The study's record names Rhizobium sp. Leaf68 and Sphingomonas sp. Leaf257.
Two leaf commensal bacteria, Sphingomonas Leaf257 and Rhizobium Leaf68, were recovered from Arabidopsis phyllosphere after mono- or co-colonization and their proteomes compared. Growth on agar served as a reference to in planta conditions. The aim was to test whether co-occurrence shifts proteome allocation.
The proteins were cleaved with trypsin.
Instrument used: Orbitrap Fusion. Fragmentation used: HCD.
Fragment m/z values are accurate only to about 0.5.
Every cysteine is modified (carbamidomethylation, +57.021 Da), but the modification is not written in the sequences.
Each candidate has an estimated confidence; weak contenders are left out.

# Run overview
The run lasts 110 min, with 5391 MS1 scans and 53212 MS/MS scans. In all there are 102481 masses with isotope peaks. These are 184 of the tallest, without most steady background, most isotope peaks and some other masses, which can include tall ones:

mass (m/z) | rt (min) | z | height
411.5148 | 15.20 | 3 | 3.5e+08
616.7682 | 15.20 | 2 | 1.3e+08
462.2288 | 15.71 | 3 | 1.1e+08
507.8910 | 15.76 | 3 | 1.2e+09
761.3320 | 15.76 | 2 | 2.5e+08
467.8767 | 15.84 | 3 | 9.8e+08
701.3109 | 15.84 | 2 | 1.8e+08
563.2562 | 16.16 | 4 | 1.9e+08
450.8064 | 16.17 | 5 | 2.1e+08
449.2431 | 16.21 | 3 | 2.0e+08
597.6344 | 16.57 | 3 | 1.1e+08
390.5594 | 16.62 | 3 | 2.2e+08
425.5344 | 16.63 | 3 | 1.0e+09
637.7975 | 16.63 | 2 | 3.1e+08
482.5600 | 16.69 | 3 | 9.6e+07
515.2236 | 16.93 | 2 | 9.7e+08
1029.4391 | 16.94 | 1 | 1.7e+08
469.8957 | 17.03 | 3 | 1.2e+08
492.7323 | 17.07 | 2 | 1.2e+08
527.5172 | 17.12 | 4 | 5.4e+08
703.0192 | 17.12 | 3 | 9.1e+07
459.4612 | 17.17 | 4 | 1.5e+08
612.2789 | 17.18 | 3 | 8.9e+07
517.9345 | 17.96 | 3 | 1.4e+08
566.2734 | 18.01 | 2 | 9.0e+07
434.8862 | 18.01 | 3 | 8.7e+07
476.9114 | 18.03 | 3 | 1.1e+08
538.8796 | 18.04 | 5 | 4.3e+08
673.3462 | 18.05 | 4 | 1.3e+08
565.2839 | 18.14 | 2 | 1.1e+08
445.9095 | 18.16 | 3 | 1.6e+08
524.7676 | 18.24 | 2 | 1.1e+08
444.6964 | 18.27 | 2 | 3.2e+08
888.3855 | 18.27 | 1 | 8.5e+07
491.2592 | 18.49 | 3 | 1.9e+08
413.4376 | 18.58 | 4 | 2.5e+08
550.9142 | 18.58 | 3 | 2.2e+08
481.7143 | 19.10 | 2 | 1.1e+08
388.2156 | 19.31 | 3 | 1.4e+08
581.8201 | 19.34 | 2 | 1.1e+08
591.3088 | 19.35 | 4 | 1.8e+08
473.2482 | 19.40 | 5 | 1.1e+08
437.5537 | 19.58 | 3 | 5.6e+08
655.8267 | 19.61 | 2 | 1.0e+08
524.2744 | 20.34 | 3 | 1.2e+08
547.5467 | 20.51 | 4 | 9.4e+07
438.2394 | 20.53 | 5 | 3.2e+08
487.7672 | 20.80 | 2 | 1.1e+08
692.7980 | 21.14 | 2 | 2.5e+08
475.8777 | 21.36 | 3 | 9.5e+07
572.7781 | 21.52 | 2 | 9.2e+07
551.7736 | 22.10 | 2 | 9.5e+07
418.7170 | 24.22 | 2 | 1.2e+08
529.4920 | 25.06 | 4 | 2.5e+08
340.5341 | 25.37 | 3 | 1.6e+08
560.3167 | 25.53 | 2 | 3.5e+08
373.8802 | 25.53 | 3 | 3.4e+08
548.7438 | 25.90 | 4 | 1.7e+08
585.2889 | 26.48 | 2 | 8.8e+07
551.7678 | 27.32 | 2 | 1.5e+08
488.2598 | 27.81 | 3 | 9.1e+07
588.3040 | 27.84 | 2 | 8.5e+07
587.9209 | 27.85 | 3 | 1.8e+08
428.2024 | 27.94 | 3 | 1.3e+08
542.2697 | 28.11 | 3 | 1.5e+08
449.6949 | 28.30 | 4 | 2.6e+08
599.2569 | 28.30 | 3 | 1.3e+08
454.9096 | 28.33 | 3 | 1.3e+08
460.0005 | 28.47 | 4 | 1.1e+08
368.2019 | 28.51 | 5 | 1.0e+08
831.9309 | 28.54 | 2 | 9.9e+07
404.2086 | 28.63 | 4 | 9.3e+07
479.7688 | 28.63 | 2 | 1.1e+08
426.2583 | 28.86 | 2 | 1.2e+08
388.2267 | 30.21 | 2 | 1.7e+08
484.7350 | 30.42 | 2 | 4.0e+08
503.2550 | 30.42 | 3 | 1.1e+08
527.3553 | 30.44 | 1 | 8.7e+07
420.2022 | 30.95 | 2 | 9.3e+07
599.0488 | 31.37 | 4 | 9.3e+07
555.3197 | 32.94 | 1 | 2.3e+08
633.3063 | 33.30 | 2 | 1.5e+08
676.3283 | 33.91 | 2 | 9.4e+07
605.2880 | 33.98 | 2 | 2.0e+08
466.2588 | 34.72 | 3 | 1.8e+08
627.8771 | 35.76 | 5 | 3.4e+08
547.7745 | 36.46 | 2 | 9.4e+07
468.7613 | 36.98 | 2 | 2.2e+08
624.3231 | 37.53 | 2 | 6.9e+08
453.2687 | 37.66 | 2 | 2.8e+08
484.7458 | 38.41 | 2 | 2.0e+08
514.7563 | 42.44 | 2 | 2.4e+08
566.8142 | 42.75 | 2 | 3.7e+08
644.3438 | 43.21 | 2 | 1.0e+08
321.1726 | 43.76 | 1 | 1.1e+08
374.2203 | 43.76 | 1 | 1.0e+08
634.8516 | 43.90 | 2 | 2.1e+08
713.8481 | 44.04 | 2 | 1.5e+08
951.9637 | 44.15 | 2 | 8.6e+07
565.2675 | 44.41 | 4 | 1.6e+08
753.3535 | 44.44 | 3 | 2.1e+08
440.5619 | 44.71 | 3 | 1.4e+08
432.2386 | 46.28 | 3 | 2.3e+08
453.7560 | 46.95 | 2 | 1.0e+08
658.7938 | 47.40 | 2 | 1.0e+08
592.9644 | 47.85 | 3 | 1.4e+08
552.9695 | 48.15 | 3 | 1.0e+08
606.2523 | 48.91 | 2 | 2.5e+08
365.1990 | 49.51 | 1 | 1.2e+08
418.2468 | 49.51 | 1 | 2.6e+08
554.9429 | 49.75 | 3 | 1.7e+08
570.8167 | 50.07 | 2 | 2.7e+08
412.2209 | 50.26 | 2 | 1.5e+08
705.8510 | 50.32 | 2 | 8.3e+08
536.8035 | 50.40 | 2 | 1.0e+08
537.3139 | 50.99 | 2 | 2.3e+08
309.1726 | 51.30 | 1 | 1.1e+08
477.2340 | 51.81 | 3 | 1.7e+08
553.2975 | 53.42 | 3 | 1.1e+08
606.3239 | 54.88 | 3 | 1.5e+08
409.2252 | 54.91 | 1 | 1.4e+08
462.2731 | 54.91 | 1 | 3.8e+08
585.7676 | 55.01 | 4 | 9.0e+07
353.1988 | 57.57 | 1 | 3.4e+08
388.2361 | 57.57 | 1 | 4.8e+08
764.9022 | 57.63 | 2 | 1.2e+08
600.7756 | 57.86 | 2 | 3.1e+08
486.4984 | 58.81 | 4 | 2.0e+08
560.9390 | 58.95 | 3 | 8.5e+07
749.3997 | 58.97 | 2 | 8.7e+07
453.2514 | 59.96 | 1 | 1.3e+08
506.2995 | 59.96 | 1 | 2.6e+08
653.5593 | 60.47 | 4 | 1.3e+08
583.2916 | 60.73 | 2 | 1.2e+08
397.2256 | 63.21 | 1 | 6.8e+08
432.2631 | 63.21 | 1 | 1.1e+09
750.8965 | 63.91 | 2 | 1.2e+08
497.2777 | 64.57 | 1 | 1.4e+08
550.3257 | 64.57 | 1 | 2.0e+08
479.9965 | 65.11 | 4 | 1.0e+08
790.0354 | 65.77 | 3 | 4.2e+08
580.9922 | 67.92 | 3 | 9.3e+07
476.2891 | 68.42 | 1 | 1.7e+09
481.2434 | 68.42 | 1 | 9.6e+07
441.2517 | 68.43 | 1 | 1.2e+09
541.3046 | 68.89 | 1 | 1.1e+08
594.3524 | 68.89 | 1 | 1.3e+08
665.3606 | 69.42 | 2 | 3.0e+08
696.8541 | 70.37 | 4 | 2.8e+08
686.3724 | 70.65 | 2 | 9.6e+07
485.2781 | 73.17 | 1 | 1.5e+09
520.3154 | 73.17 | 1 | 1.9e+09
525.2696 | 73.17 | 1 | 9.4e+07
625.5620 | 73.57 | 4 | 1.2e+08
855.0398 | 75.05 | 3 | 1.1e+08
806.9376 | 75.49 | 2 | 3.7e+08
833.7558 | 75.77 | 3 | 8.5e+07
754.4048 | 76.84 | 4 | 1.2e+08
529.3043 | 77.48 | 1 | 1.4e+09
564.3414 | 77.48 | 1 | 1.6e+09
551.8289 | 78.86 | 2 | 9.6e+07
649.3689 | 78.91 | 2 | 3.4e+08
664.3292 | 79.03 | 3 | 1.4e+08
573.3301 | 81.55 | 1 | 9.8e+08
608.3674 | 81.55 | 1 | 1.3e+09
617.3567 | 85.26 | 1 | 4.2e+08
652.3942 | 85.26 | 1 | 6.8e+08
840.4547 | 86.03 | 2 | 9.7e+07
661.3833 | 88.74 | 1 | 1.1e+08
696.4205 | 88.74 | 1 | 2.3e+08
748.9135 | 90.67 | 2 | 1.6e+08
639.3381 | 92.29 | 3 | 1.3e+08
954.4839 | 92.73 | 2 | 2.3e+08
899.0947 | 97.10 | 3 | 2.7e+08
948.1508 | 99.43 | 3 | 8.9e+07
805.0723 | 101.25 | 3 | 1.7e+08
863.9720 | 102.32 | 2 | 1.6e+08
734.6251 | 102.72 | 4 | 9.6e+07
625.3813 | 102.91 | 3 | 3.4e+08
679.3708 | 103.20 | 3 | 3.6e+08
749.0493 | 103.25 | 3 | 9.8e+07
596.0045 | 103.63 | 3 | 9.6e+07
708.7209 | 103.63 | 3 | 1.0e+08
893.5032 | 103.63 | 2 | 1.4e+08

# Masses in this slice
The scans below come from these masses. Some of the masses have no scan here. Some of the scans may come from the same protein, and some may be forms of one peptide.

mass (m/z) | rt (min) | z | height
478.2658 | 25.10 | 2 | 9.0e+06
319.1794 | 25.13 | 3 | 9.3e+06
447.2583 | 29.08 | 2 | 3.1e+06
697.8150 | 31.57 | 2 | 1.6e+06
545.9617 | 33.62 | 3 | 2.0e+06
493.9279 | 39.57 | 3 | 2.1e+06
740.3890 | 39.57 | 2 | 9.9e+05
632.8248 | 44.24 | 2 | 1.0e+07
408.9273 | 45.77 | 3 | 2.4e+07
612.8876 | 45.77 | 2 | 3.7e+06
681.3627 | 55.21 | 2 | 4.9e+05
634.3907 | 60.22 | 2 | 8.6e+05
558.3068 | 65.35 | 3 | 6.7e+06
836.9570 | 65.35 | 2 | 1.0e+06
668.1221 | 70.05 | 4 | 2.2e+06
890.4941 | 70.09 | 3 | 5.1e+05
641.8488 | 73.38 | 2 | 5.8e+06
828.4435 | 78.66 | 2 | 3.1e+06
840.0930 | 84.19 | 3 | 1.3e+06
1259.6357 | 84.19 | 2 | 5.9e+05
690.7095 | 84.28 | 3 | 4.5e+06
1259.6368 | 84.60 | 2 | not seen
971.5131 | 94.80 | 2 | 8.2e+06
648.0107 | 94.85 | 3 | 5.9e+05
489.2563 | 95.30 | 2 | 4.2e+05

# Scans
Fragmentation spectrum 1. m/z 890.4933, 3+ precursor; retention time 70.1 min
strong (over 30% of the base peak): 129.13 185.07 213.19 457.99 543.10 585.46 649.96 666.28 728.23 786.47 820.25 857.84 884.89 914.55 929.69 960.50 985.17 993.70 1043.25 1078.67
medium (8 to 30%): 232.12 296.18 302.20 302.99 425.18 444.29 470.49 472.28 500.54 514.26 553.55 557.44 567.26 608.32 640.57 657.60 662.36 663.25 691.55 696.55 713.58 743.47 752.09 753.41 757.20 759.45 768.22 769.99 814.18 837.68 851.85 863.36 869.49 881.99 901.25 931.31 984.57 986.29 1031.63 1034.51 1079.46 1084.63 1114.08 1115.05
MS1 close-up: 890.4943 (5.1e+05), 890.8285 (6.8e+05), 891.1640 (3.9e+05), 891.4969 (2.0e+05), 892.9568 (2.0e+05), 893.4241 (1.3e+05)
First choice: VLTEAAVQGKQDTLMGLKENVIVGR (confidence 99%)
Protein: DNA-directed RNA polymerase subunit beta' (rpoC, A0ABU5LLQ8, Sphingomonas sanguinis)
Fragment ions:
232.12,y2 +GR
444.29,y4 +IV
786.47,y7 +ENV
914.55,y8 +K
457.99,y8 2+
1084.63,y10 +GL
543.10,y10 2+
608.32,y11 2+ +M
901.25,y16 2+
929.69,y17 2+ +G
993.70,y18 2+ +Q
1043.25,y19 2+ +V
1078.67,y20 2+ +A
857.84,y24 3+
213.19,b2 +VL
514.26,b5 +TEA
585.46,b6 +A
869.49,b9 +VQG
728.23,b14 2+
984.57,y18-H2O 2+
296.18,b3-H2O
425.18,b4-H2O
567.26,b6-H2O
662.36,b13-H2O 2+
185.07,a2
1114.08,y21 2+ or b21 2+
884.89,parent-H2O 3+

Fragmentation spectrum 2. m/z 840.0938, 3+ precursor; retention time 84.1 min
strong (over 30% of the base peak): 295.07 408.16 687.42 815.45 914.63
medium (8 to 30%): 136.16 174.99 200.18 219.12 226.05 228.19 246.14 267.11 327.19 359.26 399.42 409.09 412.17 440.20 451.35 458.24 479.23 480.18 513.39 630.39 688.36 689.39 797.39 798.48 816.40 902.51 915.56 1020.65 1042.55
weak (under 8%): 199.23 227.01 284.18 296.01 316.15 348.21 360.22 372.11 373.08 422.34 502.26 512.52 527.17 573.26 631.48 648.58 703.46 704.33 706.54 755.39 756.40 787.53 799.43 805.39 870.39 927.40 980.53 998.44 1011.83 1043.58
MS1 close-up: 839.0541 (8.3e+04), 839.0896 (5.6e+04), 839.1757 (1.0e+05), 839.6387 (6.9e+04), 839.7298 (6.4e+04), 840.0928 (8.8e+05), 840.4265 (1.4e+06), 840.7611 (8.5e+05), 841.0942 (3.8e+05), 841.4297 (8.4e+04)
First choice: YMLAPGATLSVEDGAQVQGGDVLAR (confidence 99%)
Protein: DNA-directed RNA polymerase subunit beta' (rpoC, A0ABU5LLQ8, Sphingomonas sanguinis)
Fragment ions:
174.99,y1 +R
246.14,y2 +A
359.26,y3 +L
458.24,y4 +V
573.26,y5 +D
630.39,y6 +G
687.42,y7 +G
815.45,y8 +Q
914.63,y9 +V
1042.55,y10 +Q
1020.65,y21 2+
295.07,b2 +YM
408.16,b3 +L
479.23,b4 +A
805.39,b8
703.46,b14 2+
228.19,y2-H2O
440.20,y4-H2O
797.39,y8-H2O
798.48,y8-NH3
267.11,a2
136.16,immonium Y
360.22,y3 isotope
409.09,b3 isotope
480.18,b4 isotope
631.48,y6 isotope
688.36,y7 isotope
799.43,y8-NH3 isotope
816.40,y8 isotope
915.56,y9 isotope
1043.58,y10 isotope

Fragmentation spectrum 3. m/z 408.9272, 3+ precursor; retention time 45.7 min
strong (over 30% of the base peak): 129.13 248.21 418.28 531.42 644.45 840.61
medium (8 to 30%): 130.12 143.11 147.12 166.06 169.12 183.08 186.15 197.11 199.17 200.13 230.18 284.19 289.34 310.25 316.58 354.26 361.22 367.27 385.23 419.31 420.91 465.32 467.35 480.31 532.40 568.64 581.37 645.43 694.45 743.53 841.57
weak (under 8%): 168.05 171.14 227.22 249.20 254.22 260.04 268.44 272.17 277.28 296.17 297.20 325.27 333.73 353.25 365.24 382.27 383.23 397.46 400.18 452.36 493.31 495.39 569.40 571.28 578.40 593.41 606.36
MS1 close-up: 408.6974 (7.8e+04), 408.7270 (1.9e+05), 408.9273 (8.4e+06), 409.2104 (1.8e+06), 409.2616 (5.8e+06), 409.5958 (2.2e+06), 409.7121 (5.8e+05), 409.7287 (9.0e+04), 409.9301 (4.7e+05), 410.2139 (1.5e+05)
First choice: AQGKPVLLGITK (confidence 99%)
Protein: DNA-directed RNA polymerase subunit beta' (rpoC, A0ABU5LLQ8, Sphingomonas sanguinis)
Fragment ions:
147.12,y1 +K
248.21,y2 +T
361.22,y3 +I
418.28,y4 +G
531.42,y5 +L
644.45,y6 +L
743.53,y7 +V
840.61,y8 +P
420.91,y8 2+
200.13,b2 +AQ
385.23,b4 +GK
581.37,b6 +PV
694.45,b7 +L
129.13,y1-H2O
230.18,y2-H2O
183.08,b2-NH3
367.27,b4-H2O
465.32,b5-NH3
480.31,b10-H2O 2+
419.31,y4 isotope
532.40,y5 isotope
645.43,y6 isotope
841.57,y8 isotope

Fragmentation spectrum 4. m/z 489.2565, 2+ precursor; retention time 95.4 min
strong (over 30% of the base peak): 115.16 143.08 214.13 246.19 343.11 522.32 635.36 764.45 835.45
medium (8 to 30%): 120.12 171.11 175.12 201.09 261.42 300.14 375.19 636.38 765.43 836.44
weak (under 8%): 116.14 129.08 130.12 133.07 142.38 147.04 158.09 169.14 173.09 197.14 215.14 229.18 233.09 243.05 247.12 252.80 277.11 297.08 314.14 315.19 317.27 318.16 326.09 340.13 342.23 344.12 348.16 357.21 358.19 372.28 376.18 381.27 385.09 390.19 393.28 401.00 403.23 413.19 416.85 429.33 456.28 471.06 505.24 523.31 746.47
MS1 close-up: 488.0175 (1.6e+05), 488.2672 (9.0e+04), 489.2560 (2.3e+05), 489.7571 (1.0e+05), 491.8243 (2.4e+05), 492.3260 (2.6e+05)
First choice: [Carbamyl]-VAELFEAR (confidence 90%)
Protein: DNA-directed RNA polymerase subunit beta' (rpoC, A0ABU5LLQ8, Sphingomonas sanguinis)
Fragment ions:
175.12,y1 +R
246.19,y2 +A
375.19,y3 +E
522.32,y4 +F
635.36,y5 +L
764.45,y6 +E
835.45,y7 +A
143.08,b1 +[Carbamyl]-V
214.13,b2 +A
343.11,b3 +E
456.28,b4 +L
158.09,y1-NH3
229.18,y2-NH3
357.21,y3-H2O
505.24,y4-NH3
746.47,y6-H2O
115.16,a1
120.12,immonium F
376.18,y3 isotope
523.31,y4 isotope
636.38,y5 isotope
765.43,y6 isotope
836.44,y7 isotope

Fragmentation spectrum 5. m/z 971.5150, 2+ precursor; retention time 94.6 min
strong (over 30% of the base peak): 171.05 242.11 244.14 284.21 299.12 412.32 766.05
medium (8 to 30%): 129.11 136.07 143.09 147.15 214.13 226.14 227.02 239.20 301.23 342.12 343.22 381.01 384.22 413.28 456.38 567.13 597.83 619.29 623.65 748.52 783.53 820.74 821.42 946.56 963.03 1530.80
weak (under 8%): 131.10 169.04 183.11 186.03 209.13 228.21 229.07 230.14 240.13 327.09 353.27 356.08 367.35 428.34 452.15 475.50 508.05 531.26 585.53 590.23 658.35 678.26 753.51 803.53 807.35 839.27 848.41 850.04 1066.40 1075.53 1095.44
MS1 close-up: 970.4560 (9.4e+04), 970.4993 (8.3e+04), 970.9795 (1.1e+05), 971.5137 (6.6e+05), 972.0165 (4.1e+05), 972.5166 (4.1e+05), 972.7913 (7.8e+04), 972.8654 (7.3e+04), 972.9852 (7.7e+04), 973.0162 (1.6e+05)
First choice: IGIQPEDGGEVVEYLVPK (confidence 99%)
Protein: DNA-directed RNA polymerase subunit beta' (rpoC, A0ABU5LLQ8, Sphingomonas sanguinis)
Fragment ions:
147.15,y1 +K
244.14,y2 +P
343.22,y3 +V
456.38,y4 +L
619.29,y5 +Y
748.52,y6 +E
946.56,y8 +VV
1075.53,y9 +E
567.13,y10 2+ +G
1530.80,y14
766.05,y14 2+
171.05,b2 +IG
284.21,b3 +I
412.32,b4 +Q
753.51,b7 +PED
1095.44,b11
129.11,y1-H2O
226.14,y2-H2O
143.09,a2
384.22,a4
136.07,immonium Y
413.28,b4 isotope

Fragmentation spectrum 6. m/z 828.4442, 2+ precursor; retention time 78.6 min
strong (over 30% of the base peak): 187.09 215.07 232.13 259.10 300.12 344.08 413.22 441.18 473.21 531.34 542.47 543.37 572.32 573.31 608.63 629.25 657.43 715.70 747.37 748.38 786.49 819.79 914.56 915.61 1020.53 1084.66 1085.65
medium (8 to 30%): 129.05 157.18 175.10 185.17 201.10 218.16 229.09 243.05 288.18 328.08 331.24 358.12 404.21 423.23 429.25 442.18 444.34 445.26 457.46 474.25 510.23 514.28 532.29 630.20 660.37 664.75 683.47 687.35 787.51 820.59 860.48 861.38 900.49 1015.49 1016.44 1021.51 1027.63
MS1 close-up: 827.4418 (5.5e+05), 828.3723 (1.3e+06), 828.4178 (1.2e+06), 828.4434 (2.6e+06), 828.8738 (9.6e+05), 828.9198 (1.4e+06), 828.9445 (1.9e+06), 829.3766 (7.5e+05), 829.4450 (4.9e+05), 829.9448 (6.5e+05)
Relative to scan 1, this peptide measures about 1013.58 Da lighter. Shared peaks include that scan's y2, y4, y7, y8, y10 and y11 2+.
First choice: [Gln->pyro-Glu]-QDTLMGLKENVIVGR (confidence 99%)
Protein: DNA-directed RNA polymerase subunit beta' (rpoC, A0ABU5LLQ8, Sphingomonas sanguinis)
Fragment ions:
175.10,y1 +R
232.13,y2 +G
331.24,y3 +V
444.34,y4 +I
543.37,y5 +V
657.43,y6 +N
786.49,y7 +E
914.56,y8 +K
1027.63,y9 +L
514.28,y9 2+
1084.66,y10 +G
608.63,y11 2+ +M
715.70,y13 2+ +TL
328.08,b3 +[Gln->pyro-Glu]-QDT
441.18,b4 +L
572.32,b5 +M
629.25,b6 +G
423.23,b4-H2O
300.12,a3
413.22,a4
819.79,parent-H2O 2+
442.18,b4 isotope
573.31,b5 isotope
630.20,b6 isotope
787.51,y7 isotope
915.61,y8 isotope
1085.65,y10 isotope

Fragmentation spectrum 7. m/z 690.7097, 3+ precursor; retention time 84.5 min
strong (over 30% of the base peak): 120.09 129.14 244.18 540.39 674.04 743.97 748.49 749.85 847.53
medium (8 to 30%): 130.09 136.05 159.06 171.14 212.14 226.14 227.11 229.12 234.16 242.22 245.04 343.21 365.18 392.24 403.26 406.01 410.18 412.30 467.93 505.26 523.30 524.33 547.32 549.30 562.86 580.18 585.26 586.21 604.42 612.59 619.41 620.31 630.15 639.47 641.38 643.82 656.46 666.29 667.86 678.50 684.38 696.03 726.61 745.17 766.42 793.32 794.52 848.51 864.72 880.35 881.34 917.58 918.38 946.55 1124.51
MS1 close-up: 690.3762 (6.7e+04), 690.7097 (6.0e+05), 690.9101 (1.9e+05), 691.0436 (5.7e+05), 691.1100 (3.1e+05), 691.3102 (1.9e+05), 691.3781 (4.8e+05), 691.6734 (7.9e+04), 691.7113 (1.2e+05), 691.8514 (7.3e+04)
Relative to scan 5, this peptide measures about 128.09 Da heavier. The peaks in common include scan 5's y2, y3, y5, y6 and y8. Shifted by that mass: that scan's b3 to 412.30 (b4 here), b4 to 540.39 (b5 here).
First choice: KIGIQPEDGGEVVEYLVPK (confidence 99%)
Protein: DNA-directed RNA polymerase subunit beta' (rpoC, A0ABU5LLQ8, Sphingomonas sanguinis)
Fragment ions:
244.18,y2 +PK
343.21,y3 +V
619.41,y5 +YL
748.49,y6 +E
847.53,y7 +V
946.55,y8 +V
242.22,b2 +KI
412.30,b4 +GI
540.39,b5 +Q
1124.51,b11
562.86,b11 2+
612.59,b12 2+ +V
726.61,b14 2+ +VE
864.72,b16 2+ +YL
129.14,y1-H2O
226.14,y2-H2O
523.30,b5-NH3
136.05,immonium Y
620.31,y5 isotope
848.51,y7 isotope

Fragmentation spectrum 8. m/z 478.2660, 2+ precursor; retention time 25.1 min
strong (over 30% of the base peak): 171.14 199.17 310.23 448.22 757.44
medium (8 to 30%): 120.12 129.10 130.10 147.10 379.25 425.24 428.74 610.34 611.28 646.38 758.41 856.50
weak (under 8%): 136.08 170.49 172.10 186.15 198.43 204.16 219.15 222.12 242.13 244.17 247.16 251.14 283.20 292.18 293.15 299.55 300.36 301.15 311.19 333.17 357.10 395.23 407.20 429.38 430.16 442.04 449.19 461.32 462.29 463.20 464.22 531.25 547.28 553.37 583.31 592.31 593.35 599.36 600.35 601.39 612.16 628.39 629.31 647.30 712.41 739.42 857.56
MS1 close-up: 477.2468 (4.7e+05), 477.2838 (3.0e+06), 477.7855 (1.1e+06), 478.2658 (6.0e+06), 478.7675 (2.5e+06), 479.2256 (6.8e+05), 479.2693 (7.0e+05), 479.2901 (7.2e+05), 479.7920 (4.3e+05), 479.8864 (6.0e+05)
First choice: VVFGKDYK (confidence 99%)
Protein: DNA-directed RNA polymerase subunit beta' (rpoC, A0ABU5LLQ8, Sphingomonas sanguinis)
Fragment ions:
147.10,y1 +K
310.23,y2 +Y
425.24,y3 +D
553.37,y4 +K
610.34,y5 +G
757.44,y6 +F
379.25,y6 2+
856.50,y7 +V
428.74,y7 2+
199.17,b2 +VV
646.38,b6
129.10,y1-H2O
292.18,y2-H2O
407.20,y3-H2O
592.31,y5-H2O
739.42,y6-H2O
628.39,b6-H2O
629.31,b6-NH3
171.14,a2
120.12,immonium F
136.08,immonium Y
647.30,b6 isotope
758.41,y6 isotope
857.56,y7 isotope

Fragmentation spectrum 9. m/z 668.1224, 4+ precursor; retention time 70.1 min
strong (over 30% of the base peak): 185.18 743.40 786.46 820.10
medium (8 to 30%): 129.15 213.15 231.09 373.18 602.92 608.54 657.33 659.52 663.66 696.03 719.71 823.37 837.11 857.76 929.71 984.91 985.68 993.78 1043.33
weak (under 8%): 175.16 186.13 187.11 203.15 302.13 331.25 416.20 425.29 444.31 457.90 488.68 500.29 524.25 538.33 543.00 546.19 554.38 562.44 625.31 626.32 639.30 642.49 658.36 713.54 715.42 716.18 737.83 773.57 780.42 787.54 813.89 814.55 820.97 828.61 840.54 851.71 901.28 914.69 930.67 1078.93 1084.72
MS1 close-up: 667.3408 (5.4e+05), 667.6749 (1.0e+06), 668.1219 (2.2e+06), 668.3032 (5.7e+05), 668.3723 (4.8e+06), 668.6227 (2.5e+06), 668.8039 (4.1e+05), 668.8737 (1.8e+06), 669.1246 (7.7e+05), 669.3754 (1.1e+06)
The same neutral mass as scan 1, at another charge and at about the same time. Shared peaks include that scan's y7, y8, y10, y11 2+, y17 2+, y18 2+, y19 2+ and y24 3+.
First choice: VLTEAAVQGKQDTLMGLKENVIVGR (confidence 99%)
Protein: DNA-directed RNA polymerase subunit beta' (rpoC, A0ABU5LLQ8, Sphingomonas sanguinis)
Fragment ions:
175.16,y1 +R
331.25,y3 +VG
444.31,y4 +I
657.33,y6 +NV
786.46,y7 +E
914.69,y8 +K
1084.72,y10 +GL
608.54,y11 2+ +M
715.42,y13 2+ +TL
837.11,y15 2+ +QD
929.71,y17 2+ +GK
993.78,y18 2+ +Q
1043.33,y19 2+ +V
696.03,y19 3+
743.40,y21 3+ +AA
820.10,y23 3+ +TE
857.76,y24 3+ +L
213.15,b2 +VL
425.29,b4-H2O
185.18,a2
984.91,y18-H2O 2+ or y18-NH3 2+
663.66,parent-H2O 4+
658.36,y6 isotope
787.54,y7 isotope

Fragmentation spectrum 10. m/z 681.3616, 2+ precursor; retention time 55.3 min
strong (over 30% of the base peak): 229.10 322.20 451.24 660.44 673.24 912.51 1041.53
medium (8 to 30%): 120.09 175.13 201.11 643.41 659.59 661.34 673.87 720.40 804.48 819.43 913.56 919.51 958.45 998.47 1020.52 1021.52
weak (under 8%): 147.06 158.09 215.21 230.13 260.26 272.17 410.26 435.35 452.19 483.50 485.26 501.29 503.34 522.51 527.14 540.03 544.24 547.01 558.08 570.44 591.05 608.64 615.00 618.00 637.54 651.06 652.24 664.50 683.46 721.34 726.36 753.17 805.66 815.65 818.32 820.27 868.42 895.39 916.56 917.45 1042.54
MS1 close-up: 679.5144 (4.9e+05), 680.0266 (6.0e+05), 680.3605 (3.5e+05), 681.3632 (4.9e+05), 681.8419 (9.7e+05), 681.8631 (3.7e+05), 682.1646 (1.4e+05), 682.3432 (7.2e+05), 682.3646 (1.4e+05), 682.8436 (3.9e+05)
First choice: VEITDGGDTTLLK (confidence 80%)
Protein: DNA-directed RNA polymerase subunit beta' (rpoC, A0ABU5LLQ8, Sphingomonas sanguinis), if the peptide is right
Fragment ions:
147.06,y1 +K
260.26,y2 +L
804.48,y8
919.51,y9 +D
1020.52,y10 +T
229.10,b2 +VE
451.24,y9-H2O 2+
201.11,a2
673.24,parent-NH3 2+
805.66,y8 isotope
1021.52,y10 isotope

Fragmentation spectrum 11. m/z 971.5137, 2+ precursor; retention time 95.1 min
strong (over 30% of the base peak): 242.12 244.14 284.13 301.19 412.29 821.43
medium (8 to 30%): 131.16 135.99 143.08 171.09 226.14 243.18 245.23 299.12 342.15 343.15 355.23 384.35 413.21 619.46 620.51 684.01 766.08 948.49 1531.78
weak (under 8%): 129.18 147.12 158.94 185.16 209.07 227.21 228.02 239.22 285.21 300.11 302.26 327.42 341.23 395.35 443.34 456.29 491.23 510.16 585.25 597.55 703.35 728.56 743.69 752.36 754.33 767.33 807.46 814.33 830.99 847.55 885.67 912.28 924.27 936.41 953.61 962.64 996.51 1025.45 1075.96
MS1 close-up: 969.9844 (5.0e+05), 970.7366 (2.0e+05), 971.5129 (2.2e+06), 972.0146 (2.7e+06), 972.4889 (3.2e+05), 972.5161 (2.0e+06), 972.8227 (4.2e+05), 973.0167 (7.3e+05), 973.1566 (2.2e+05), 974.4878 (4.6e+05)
The same precursor as scan 5 and at about the same time. Shared peaks include that scan's b3, b4, y1, y2, y3, y4, y5 and y14 2+.
First choice: IGIQPEDGGEVVEYLVPK (confidence 99%)
Protein: DNA-directed RNA polymerase subunit beta' (rpoC, A0ABU5LLQ8, Sphingomonas sanguinis)
Fragment ions:
147.12,y1 +K
244.14,y2 +P
343.15,y3 +V
456.29,y4 +L
619.46,y5 +Y
847.55,y7 +VE
766.08,y14 2+
171.09,b2 +IG
284.13,b3 +I
412.29,b4 +Q
996.51,b10
129.18,y1-H2O
226.14,y2-H2O
395.35,b4-NH3
491.23,b5-H2O
143.08,a2
384.35,a4
962.64,parent-H2O 2+
135.99,immonium Y
413.21,b4 isotope

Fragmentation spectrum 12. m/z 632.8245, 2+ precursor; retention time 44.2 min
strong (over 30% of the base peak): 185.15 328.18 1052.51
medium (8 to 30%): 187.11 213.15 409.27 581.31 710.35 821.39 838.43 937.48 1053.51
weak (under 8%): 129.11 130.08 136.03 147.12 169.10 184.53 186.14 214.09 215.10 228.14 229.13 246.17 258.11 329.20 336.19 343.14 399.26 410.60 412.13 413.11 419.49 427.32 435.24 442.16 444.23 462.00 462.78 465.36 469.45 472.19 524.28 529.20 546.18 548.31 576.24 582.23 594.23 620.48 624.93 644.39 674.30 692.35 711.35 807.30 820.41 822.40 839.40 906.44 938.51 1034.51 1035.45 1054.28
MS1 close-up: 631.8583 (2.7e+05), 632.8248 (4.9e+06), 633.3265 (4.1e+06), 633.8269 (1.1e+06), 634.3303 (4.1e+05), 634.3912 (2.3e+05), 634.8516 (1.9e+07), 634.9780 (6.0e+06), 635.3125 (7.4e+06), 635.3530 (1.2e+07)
First choice: VIDVQEGDYVK (confidence 99%)
Protein: DNA-directed RNA polymerase subunit beta' (rpoC, A0ABU5LLQ8, Sphingomonas sanguinis)
Fragment ions:
147.12,y1 +K
246.17,y2 +V
524.28,y4 +DY
581.31,y5 +G
710.35,y6 +E
838.43,y7 +Q
937.48,y8 +V
1052.51,y9 +D
213.15,b2 +VI
328.18,b3 +D
427.32,b4 +V
129.11,y1-H2O
228.14,y2-H2O
229.13,y2-NH3
692.35,y6-H2O
820.41,y7-H2O
821.39,y7-NH3
1035.45,y9-NH3
185.15,a2
399.26,a4
409.27,y3 or b4-H2O
136.03,immonium Y
582.23,y5 isotope
711.35,y6 isotope
822.40,y7-NH3 isotope
938.51,y8 isotope
1053.51,y9 isotope

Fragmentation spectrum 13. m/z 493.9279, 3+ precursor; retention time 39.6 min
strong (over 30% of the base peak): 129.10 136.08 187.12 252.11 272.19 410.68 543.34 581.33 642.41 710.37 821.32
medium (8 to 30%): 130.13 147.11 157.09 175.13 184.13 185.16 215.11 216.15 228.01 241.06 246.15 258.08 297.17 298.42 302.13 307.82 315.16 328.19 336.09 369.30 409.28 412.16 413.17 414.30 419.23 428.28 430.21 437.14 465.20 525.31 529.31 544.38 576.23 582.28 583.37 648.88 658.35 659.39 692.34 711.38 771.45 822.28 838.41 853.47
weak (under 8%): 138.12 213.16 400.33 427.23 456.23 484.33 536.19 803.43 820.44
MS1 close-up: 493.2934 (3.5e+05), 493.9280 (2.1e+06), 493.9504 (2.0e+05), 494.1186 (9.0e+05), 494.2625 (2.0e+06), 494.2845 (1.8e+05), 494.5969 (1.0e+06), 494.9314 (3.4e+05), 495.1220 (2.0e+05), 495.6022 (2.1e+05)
Compared with scan 12, this peptide measures about 215.13 Da heavier. Shared peaks include scan 12's y1, y2, y5, y6 and y7. Shifted by that mass: scan 12's b2 to 428.28 (b4 here), b3 to 543.34 (b5 here), b4 to 642.41 (b6 here).
First choice: SKVIDVQEGDYVK (confidence 99%)
Protein: DNA-directed RNA polymerase subunit beta' (rpoC, A0ABU5LLQ8, Sphingomonas sanguinis)
Fragment ions:
147.11,y1 +K
246.15,y2 +V
409.28,y3 +Y
581.33,y5 +GD
710.37,y6 +E
838.41,y7 +Q
583.37,y10 2+ +IDV
216.15,b2 +SK
315.16,b3 +V
428.28,b4 +I
543.34,b5 +D
272.19,b5 2+
642.41,b6 +V
536.19,b10 2+
129.10,y1-H2O
820.44,y7-H2O
297.17,b3-H2O
525.31,b5-H2O
658.35,b12-H2O 2+
400.33,a4
136.08,immonium Y
544.38,b5 isotope
582.28,y5 isotope
711.38,y6 isotope

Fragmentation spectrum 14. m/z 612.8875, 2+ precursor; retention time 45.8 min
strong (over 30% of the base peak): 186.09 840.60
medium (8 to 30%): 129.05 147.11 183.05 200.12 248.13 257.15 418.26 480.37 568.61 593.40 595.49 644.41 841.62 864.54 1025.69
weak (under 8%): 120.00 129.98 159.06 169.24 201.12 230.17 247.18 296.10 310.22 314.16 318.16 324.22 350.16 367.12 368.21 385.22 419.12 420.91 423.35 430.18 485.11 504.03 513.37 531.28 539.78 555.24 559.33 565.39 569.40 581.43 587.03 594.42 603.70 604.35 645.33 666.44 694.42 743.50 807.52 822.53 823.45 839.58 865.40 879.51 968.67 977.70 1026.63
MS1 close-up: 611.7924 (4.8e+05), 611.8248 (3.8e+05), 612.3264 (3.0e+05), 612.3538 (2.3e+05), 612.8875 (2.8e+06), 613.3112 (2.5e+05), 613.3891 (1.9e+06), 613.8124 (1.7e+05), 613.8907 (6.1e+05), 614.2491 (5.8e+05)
The same neutral mass as scan 3, at another charge and at about the same time. Shared peaks include scan 3's y1, y2, y4, y5, y6, y7, y8 and y8 2+.
First choice: AQGKPVLLGITK (confidence 99%)
Protein: DNA-directed RNA polymerase subunit beta' (rpoC, A0ABU5LLQ8, Sphingomonas sanguinis)
Fragment ions:
147.11,y1 +K
248.13,y2 +T
418.26,y4 +GI
531.28,y5 +L
644.41,y6 +L
743.50,y7 +V
840.60,y8 +P
420.91,y8 2+
968.67,y9 +K
1025.69,y10 +G
200.12,b2 +AQ
257.15,b3 +G
385.22,b4 +K
581.43,b6 +PV
694.42,b7 +L
807.52,b8 +L
864.54,b9 +G
977.70,b10 +I
129.05,y1-H2O
230.17,y2-H2O
822.53,y8-H2O
568.61,y11-H2O 2+
183.05,b2-NH3
367.12,b4-H2O
480.37,b10-H2O 2+
666.44,a7
419.12,y4 isotope
645.33,y6 isotope
841.62,y8 isotope
865.40,b9 isotope
1026.63,y10 isotope

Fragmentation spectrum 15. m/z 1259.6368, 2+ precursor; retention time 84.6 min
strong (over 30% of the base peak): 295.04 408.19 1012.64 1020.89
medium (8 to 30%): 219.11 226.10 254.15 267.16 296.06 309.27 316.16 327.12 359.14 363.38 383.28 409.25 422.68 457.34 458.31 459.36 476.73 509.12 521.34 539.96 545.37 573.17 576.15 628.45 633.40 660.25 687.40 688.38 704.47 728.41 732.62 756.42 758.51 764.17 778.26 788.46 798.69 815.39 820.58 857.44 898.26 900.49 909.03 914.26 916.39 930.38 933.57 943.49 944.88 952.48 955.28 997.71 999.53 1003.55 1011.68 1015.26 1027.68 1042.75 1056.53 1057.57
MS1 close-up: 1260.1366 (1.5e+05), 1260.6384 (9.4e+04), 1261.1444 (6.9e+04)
The same neutral mass as scan 2, at another charge. The peaks in common include that scan's b2, b3, y3, y4, y5, y7, y8 and y21 2+.
First choice: YMLAPGATLSVEDGAQVQGGDVLAR (confidence 99%)
Protein: DNA-directed RNA polymerase subunit beta' (rpoC, A0ABU5LLQ8, Sphingomonas sanguinis)
Fragment ions:
359.14,y3 +LAR
458.31,y4 +V
573.17,y5 +D
687.40,y7 +GG
815.39,y8 +Q
857.44,y17 2+
943.49,y19 2+ +AT
1020.89,y21 2+ +PG
295.04,b2 +YM
408.19,b3 +L
576.15,b5 +AP
633.40,b6 +G
900.49,b9-H2O
267.16,a2
409.25,b3 isotope

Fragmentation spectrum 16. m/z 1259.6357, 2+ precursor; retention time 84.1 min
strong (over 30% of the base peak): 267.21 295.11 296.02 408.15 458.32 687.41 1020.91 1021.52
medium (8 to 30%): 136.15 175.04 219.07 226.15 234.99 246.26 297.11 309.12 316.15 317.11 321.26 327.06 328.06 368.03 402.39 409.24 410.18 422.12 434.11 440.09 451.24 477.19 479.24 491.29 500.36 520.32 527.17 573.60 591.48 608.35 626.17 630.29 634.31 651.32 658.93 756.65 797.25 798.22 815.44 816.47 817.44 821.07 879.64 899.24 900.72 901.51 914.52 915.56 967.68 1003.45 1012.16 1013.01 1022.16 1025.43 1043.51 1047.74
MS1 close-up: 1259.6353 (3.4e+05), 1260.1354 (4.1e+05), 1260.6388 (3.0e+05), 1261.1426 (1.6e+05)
The same precursor as scan 15. Shared peaks include that scan's b2, b3, y4, y7, y8 and y21 2+.
First choice: YMLAPGATLSVEDGAQVQGGDVLAR (confidence 90%)
Protein: DNA-directed RNA polymerase subunit beta' (rpoC, A0ABU5LLQ8, Sphingomonas sanguinis)
Fragment ions:
175.04,y1 +R
246.26,y2 +A
458.32,y4 +VL
630.29,y6 +GD
687.41,y7 +G
815.44,y8 +Q
914.52,y9 +V
1020.91,y21 2+
295.11,b2 +YM
408.15,b3 +L
479.24,b4 +A
267.21,a2
451.24,a4
915.56,y9 isotope

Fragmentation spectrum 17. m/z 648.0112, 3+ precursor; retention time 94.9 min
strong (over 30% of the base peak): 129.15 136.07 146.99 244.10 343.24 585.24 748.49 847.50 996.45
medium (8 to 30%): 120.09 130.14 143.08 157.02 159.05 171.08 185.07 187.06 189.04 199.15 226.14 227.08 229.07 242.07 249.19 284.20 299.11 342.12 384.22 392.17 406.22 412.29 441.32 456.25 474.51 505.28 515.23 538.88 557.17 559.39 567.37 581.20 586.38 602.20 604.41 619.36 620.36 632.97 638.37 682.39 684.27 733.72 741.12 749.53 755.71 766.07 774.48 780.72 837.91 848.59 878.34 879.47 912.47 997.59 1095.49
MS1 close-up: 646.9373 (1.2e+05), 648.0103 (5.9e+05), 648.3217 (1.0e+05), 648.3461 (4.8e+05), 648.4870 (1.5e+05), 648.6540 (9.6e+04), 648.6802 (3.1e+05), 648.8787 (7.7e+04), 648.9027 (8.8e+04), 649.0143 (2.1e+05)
The same neutral mass as scan 11, in a different charge state and at about the same time. The peaks in common include scan 11's b10, y1, y2, y3, y4, y5, y7 and y14 2+.
First choice: IGIQPEDGGEVVEYLVPK (confidence 99%)
Protein: DNA-directed RNA polymerase subunit beta' (rpoC, A0ABU5LLQ8, Sphingomonas sanguinis)
Fragment ions:
146.99,y1 +K
244.10,y2 +P
343.24,y3 +V
456.25,y4 +L
619.36,y5 +Y
748.49,y6 +E
847.50,y7 +V
766.07,y14 2+
171.08,b2 +IG
284.20,b3 +I
412.29,b4 +Q
638.37,b6 +PE
996.45,b10
1095.49,b11 +V
129.15,y1-H2O
226.14,y2-H2O
143.08,a2
384.22,a4
136.07,immonium Y
749.53,y6 isotope
848.59,y7 isotope
997.59,b10 isotope

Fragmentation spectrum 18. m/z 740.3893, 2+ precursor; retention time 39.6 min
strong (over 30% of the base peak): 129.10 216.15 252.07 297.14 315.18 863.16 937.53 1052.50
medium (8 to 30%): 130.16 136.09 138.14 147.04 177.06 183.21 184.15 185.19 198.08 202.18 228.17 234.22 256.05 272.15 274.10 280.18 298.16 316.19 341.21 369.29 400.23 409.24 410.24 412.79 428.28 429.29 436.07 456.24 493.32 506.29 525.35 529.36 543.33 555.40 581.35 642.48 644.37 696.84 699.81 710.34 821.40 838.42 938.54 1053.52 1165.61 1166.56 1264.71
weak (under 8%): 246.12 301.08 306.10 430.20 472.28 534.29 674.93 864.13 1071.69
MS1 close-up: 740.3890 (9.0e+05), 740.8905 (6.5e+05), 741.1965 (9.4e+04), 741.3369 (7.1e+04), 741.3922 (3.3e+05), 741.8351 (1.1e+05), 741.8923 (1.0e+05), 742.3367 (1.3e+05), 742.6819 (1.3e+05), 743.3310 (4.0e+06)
The same neutral mass as scan 13, in a different charge state and at about the same time. Recurring here: that scan's b5, b6, y1, y2, y3, y5, y6 and y7.
First choice: SKVIDVQEGDYVK (confidence 99%)
Protein: DNA-directed RNA polymerase subunit beta' (rpoC, A0ABU5LLQ8, Sphingomonas sanguinis)
Fragment ions:
147.04,y1 +K
246.12,y2 +V
409.24,y3 +Y
581.35,y5 +GD
710.34,y6 +E
838.42,y7 +Q
937.53,y8 +V
1052.50,y9 +D
1165.61,y10 +I
1264.71,y11 +V
696.84,y12 2+ +K
216.15,b2 +SK
315.18,b3 +V
428.28,b4 +I
543.33,b5 +D
642.48,b6 +V
1071.69,b10
129.10,y1-H2O
228.17,y2-H2O
506.29,y4-H2O
821.40,y7-NH3
198.08,b2-H2O
297.14,b3-H2O
525.35,b5-H2O
400.23,a4
136.09,immonium Y
429.29,b4 isotope
1166.56,y10 isotope

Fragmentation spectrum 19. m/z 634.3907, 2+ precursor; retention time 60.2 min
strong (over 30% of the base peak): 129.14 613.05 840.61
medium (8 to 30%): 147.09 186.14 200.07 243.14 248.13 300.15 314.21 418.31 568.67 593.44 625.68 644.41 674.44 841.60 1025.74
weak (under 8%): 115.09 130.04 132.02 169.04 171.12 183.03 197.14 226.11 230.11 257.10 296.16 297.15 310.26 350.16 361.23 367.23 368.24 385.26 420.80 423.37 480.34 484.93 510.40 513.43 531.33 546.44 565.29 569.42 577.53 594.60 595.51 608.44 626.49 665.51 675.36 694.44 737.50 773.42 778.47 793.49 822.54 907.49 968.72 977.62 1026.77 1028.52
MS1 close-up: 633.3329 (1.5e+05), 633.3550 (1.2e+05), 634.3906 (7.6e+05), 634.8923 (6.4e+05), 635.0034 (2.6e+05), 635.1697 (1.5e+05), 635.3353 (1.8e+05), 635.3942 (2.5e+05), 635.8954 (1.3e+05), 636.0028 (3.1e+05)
Against scan 14, the neutral mass is about 43.01 Da heavier. Shared peaks include that scan's y2, y4, y5, y6, y8, y8 2+, y9 and y10. Moved by the same mass: scan 14's b2 to 243.14, b3 to 300.15, b7 to 737.50, b9 to 907.49.
First choice: [Carbamyl]-AQGKPVLLGITK (confidence 85%)
Protein: DNA-directed RNA polymerase subunit beta' (rpoC, A0ABU5LLQ8, Sphingomonas sanguinis)
Fragment ions:
147.09,y1 +K
248.13,y2 +T
361.23,y3 +I
418.31,y4 +G
531.33,y5 +L
644.41,y6 +L
840.61,y8 +PV
420.80,y8 2+
968.72,y9 +K
484.93,y9 2+
1025.74,y10 +G
577.53,y11 2+ +Q
115.09,b1 +[Carbamyl]-A
243.14,b2 +Q
300.15,b3 +G
737.50,b7
907.49,b9 +LG
129.14,y1-H2O
230.11,y2-H2O
568.67,y11-H2O 2+
226.11,b2-NH3
625.68,parent-H2O 2+
841.60,y8 isotope
1026.77,y10 isotope

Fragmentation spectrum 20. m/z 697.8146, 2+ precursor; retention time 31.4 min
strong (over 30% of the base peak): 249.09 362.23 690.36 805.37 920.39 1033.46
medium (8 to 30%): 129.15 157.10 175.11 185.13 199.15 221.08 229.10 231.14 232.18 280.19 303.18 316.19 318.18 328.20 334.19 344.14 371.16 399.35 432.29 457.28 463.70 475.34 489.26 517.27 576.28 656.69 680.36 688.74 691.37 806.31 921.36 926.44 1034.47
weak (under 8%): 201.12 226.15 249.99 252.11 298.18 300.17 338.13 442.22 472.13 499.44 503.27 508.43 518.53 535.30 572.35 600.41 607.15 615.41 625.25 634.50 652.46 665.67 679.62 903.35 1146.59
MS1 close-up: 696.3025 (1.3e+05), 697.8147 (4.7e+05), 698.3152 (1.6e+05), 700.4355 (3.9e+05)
First choice: M[Oxidation]TLLDDNSGEAGR (confidence 99%)
Protein: DNA-directed RNA polymerase subunit beta' (rpoC, A0ABU5LLQ8, Sphingomonas sanguinis)
Fragment ions:
175.11,y1 +R
232.18,y2 +G
303.18,y3 +A
432.29,y4 +E
489.26,y5 +G
576.28,y6 +S
690.36,y7 +N
805.37,y8 +D
920.39,y9 +D
1033.46,y10 +L
517.27,y10 2+
1146.59,y11 +L
249.09,b2 +M[Oxidation]T
362.23,b3 +L
475.34,b4 +L
157.10,y1-H2O
903.35,y9-NH3
615.41,y12-H2O 2+
231.14,b2-H2O
344.14,b3-H2O
457.28,b4-H2O
572.35,b5-H2O
221.08,a2
334.19,a3
688.74,parent-H2O 2+
691.37,y7 isotope
806.31,y8 isotope
921.36,y9 isotope
1034.47,y10 isotope

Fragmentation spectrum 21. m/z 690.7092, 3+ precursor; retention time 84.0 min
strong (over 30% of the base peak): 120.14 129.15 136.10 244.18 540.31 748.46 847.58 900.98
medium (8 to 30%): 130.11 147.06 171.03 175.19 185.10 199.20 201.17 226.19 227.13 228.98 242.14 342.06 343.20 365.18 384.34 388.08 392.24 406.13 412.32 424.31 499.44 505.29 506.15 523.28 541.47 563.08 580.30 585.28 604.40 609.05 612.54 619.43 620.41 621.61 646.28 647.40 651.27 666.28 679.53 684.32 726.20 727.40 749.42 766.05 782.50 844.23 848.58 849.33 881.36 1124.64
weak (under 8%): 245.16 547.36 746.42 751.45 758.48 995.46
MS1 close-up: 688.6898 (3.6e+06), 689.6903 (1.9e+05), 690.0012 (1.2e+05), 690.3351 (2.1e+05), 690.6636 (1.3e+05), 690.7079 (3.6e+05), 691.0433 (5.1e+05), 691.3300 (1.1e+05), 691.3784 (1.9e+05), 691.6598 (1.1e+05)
Same precursor as scan 7 and at about the same time. Shared peaks include that scan's b11 2+, b12 2+, b14 2+, y2, y3, y5, y6 and y7.
First choice: KIGIQPEDGGEVVEYLVPK (confidence 99%)
Protein: DNA-directed RNA polymerase subunit beta' (rpoC, A0ABU5LLQ8, Sphingomonas sanguinis)
Fragment ions:
147.06,y1 +K
244.18,y2 +P
343.20,y3 +V
619.43,y5 +YL
748.46,y6 +E
847.58,y7 +V
424.31,y7 2+
766.05,y14 2+
242.14,b2 +KI
412.32,b4 +GI
540.31,b5 +Q
881.36,b8 +PED
995.46,b10 +GG
1124.64,b11 +E
563.08,b11 2+
612.54,b12 2+ +V
726.20,b14 2+ +VE
129.15,y1-H2O
226.19,y2-H2O
523.28,b5-NH3
136.10,immonium Y
541.47,b5 isotope
620.41,y5 isotope
848.58,y7 isotope

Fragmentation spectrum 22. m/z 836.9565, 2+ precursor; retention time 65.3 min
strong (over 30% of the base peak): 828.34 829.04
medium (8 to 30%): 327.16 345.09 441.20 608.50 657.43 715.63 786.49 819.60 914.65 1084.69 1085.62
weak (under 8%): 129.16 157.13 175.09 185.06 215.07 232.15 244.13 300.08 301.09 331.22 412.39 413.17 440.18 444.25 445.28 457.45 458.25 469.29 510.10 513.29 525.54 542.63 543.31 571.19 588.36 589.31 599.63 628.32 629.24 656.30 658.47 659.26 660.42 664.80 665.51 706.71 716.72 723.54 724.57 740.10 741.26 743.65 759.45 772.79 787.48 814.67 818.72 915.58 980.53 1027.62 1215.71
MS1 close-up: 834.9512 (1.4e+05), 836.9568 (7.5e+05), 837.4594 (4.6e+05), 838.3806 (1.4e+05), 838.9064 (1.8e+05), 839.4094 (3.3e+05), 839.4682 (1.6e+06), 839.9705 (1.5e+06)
Relative to scan 6, the neutral mass is about 17.02 Da heavier. Shared peaks include that scan's y5, y6, y7, y8, y9, y10, y11 2+ and y13 2+. Moved by the same mass: scan 6's b3 to 345.09, b4 to 458.25, b5 to 589.31.
First choice: QDTLMGLKENVIVGR (confidence 99%)
Protein: DNA-directed RNA polymerase subunit beta' (rpoC, A0ABU5LLQ8, Sphingomonas sanguinis)
Fragment ions:
175.09,y1 +R
232.15,y2 +G
331.22,y3 +V
444.25,y4 +I
543.31,y5 +V
657.43,y6 +N
786.49,y7 +E
914.65,y8 +K
1027.62,y9 +L
1084.69,y10 +G
1215.71,y11 +M
608.50,y11 2+
715.63,y13 2+ +TL
244.13,b2 +QD
345.09,b3 +T
458.25,b4 +L
589.31,b5 +M
759.45,b7 +GL
157.13,y1-H2O
215.07,y2-NH3
327.16,b3-H2O
440.18,b4-H2O
441.20,b4-NH3
571.19,b5-H2O
628.32,b6-H2O
629.24,b6-NH3
828.34,parent-H2O 2+
658.47,y6 isotope
787.48,y7 isotope
915.58,y8 isotope
1085.62,y10 isotope

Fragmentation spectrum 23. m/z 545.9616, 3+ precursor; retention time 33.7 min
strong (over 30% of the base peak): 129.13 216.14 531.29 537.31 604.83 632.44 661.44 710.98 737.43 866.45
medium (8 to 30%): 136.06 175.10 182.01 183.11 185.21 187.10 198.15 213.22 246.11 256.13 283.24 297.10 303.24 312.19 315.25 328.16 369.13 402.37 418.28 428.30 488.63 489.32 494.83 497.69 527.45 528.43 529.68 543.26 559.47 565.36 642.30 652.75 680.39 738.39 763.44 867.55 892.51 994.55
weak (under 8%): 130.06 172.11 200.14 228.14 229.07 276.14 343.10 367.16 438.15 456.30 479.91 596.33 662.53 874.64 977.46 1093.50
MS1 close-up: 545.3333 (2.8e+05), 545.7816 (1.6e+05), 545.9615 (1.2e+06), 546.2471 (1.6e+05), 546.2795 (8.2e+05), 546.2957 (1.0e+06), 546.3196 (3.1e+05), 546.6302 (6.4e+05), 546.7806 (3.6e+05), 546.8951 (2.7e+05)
Compared with scan 18, the neutral mass is about 156.10 Da heavier. Shared peaks include that scan's b2, b3, b4, b5 and b6. Moved by the same mass: that scan's y1 to 303.24 (y2 here), y2 to 402.37 (y3 here), y3 to 565.36 (y4 here), y5 to 737.43 (y6 here), y6 to 866.45 (y7 here).
First choice: SKVIDVQEGDYVKR (confidence 99%)
Protein: DNA-directed RNA polymerase subunit beta' (rpoC, A0ABU5LLQ8, Sphingomonas sanguinis)
Fragment ions:
175.10,y1 +R
303.24,y2 +K
402.37,y3 +V
565.36,y4 +Y
283.24,y4 2+
680.39,y5 +D
737.43,y6 +G
866.45,y7 +E
994.55,y8 +Q
497.69,y8 2+
1093.50,y9 +V
604.83,y10 2+ +D
661.44,y11 2+ +I
710.98,y12 2+ +V
216.14,b2 +SK
315.25,b3 +V
428.30,b4 +I
543.26,b5 +D
642.30,b6 +V
977.46,y8-NH3
198.15,b2-H2O
527.45,b10-H2O 2+
136.06,immonium Y
738.39,y6 isotope
867.55,y7 isotope

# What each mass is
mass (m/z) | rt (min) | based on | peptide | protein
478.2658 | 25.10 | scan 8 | VVFGKDYK | rpoC
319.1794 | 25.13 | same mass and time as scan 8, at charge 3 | VVFGKDYK | rpoC
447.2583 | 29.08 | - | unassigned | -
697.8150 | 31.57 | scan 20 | M[Oxidation]TLLDDNSGEAGR | rpoC
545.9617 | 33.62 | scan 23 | SKVIDVQEGDYVKR | rpoC
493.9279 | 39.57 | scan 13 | SKVIDVQEGDYVK | rpoC
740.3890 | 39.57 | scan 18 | SKVIDVQEGDYVK | rpoC
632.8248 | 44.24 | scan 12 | VIDVQEGDYVK | rpoC
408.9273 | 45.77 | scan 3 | AQGKPVLLGITK | rpoC
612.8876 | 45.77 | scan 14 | AQGKPVLLGITK | rpoC
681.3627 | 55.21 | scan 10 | VEITDGGDTTLLK (uncertain) | rpoC, if the peptide is right
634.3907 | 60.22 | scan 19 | [Carbamyl]-AQGKPVLLGITK | rpoC
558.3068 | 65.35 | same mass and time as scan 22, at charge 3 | QDTLMGLKENVIVGR | rpoC
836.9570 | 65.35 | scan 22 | QDTLMGLKENVIVGR | rpoC
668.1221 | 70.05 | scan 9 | VLTEAAVQGKQDTLMGLKENVIVGR | rpoC
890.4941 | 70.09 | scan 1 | VLTEAAVQGKQDTLMGLKENVIVGR | rpoC
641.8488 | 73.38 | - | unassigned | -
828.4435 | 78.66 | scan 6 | [Gln->pyro-Glu]-QDTLMGLKENVIVGR | rpoC
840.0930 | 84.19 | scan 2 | YMLAPGATLSVEDGAQVQGGDVLAR | rpoC
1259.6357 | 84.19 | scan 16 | YMLAPGATLSVEDGAQVQGGDVLAR | rpoC
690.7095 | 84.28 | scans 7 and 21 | KIGIQPEDGGEVVEYLVPK | rpoC
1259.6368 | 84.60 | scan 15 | YMLAPGATLSVEDGAQVQGGDVLAR | rpoC
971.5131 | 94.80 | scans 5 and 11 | IGIQPEDGGEVVEYLVPK | rpoC
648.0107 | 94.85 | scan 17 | IGIQPEDGGEVVEYLVPK | rpoC
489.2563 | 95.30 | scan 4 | [Carbamyl]-VAELFEAR | rpoC

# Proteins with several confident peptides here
- Scans 1, 2, 3, 4, 5, 6, 7, 8, 9, 11, 12, 13, 14, 15, 16, 17, 18, 19, 20, 21, 22 and 23: 12 peptides of DNA-directed RNA polymerase subunit beta' (rpoC, A0ABU5LLQ8, Sphingomonas sanguinis). These scans cover residues 1076-1113, 1131-1138, 1153-1160, 1164-1196, 1289-1300 and 1320-1344 of its 1428 residues. Scan 10 may belong here too.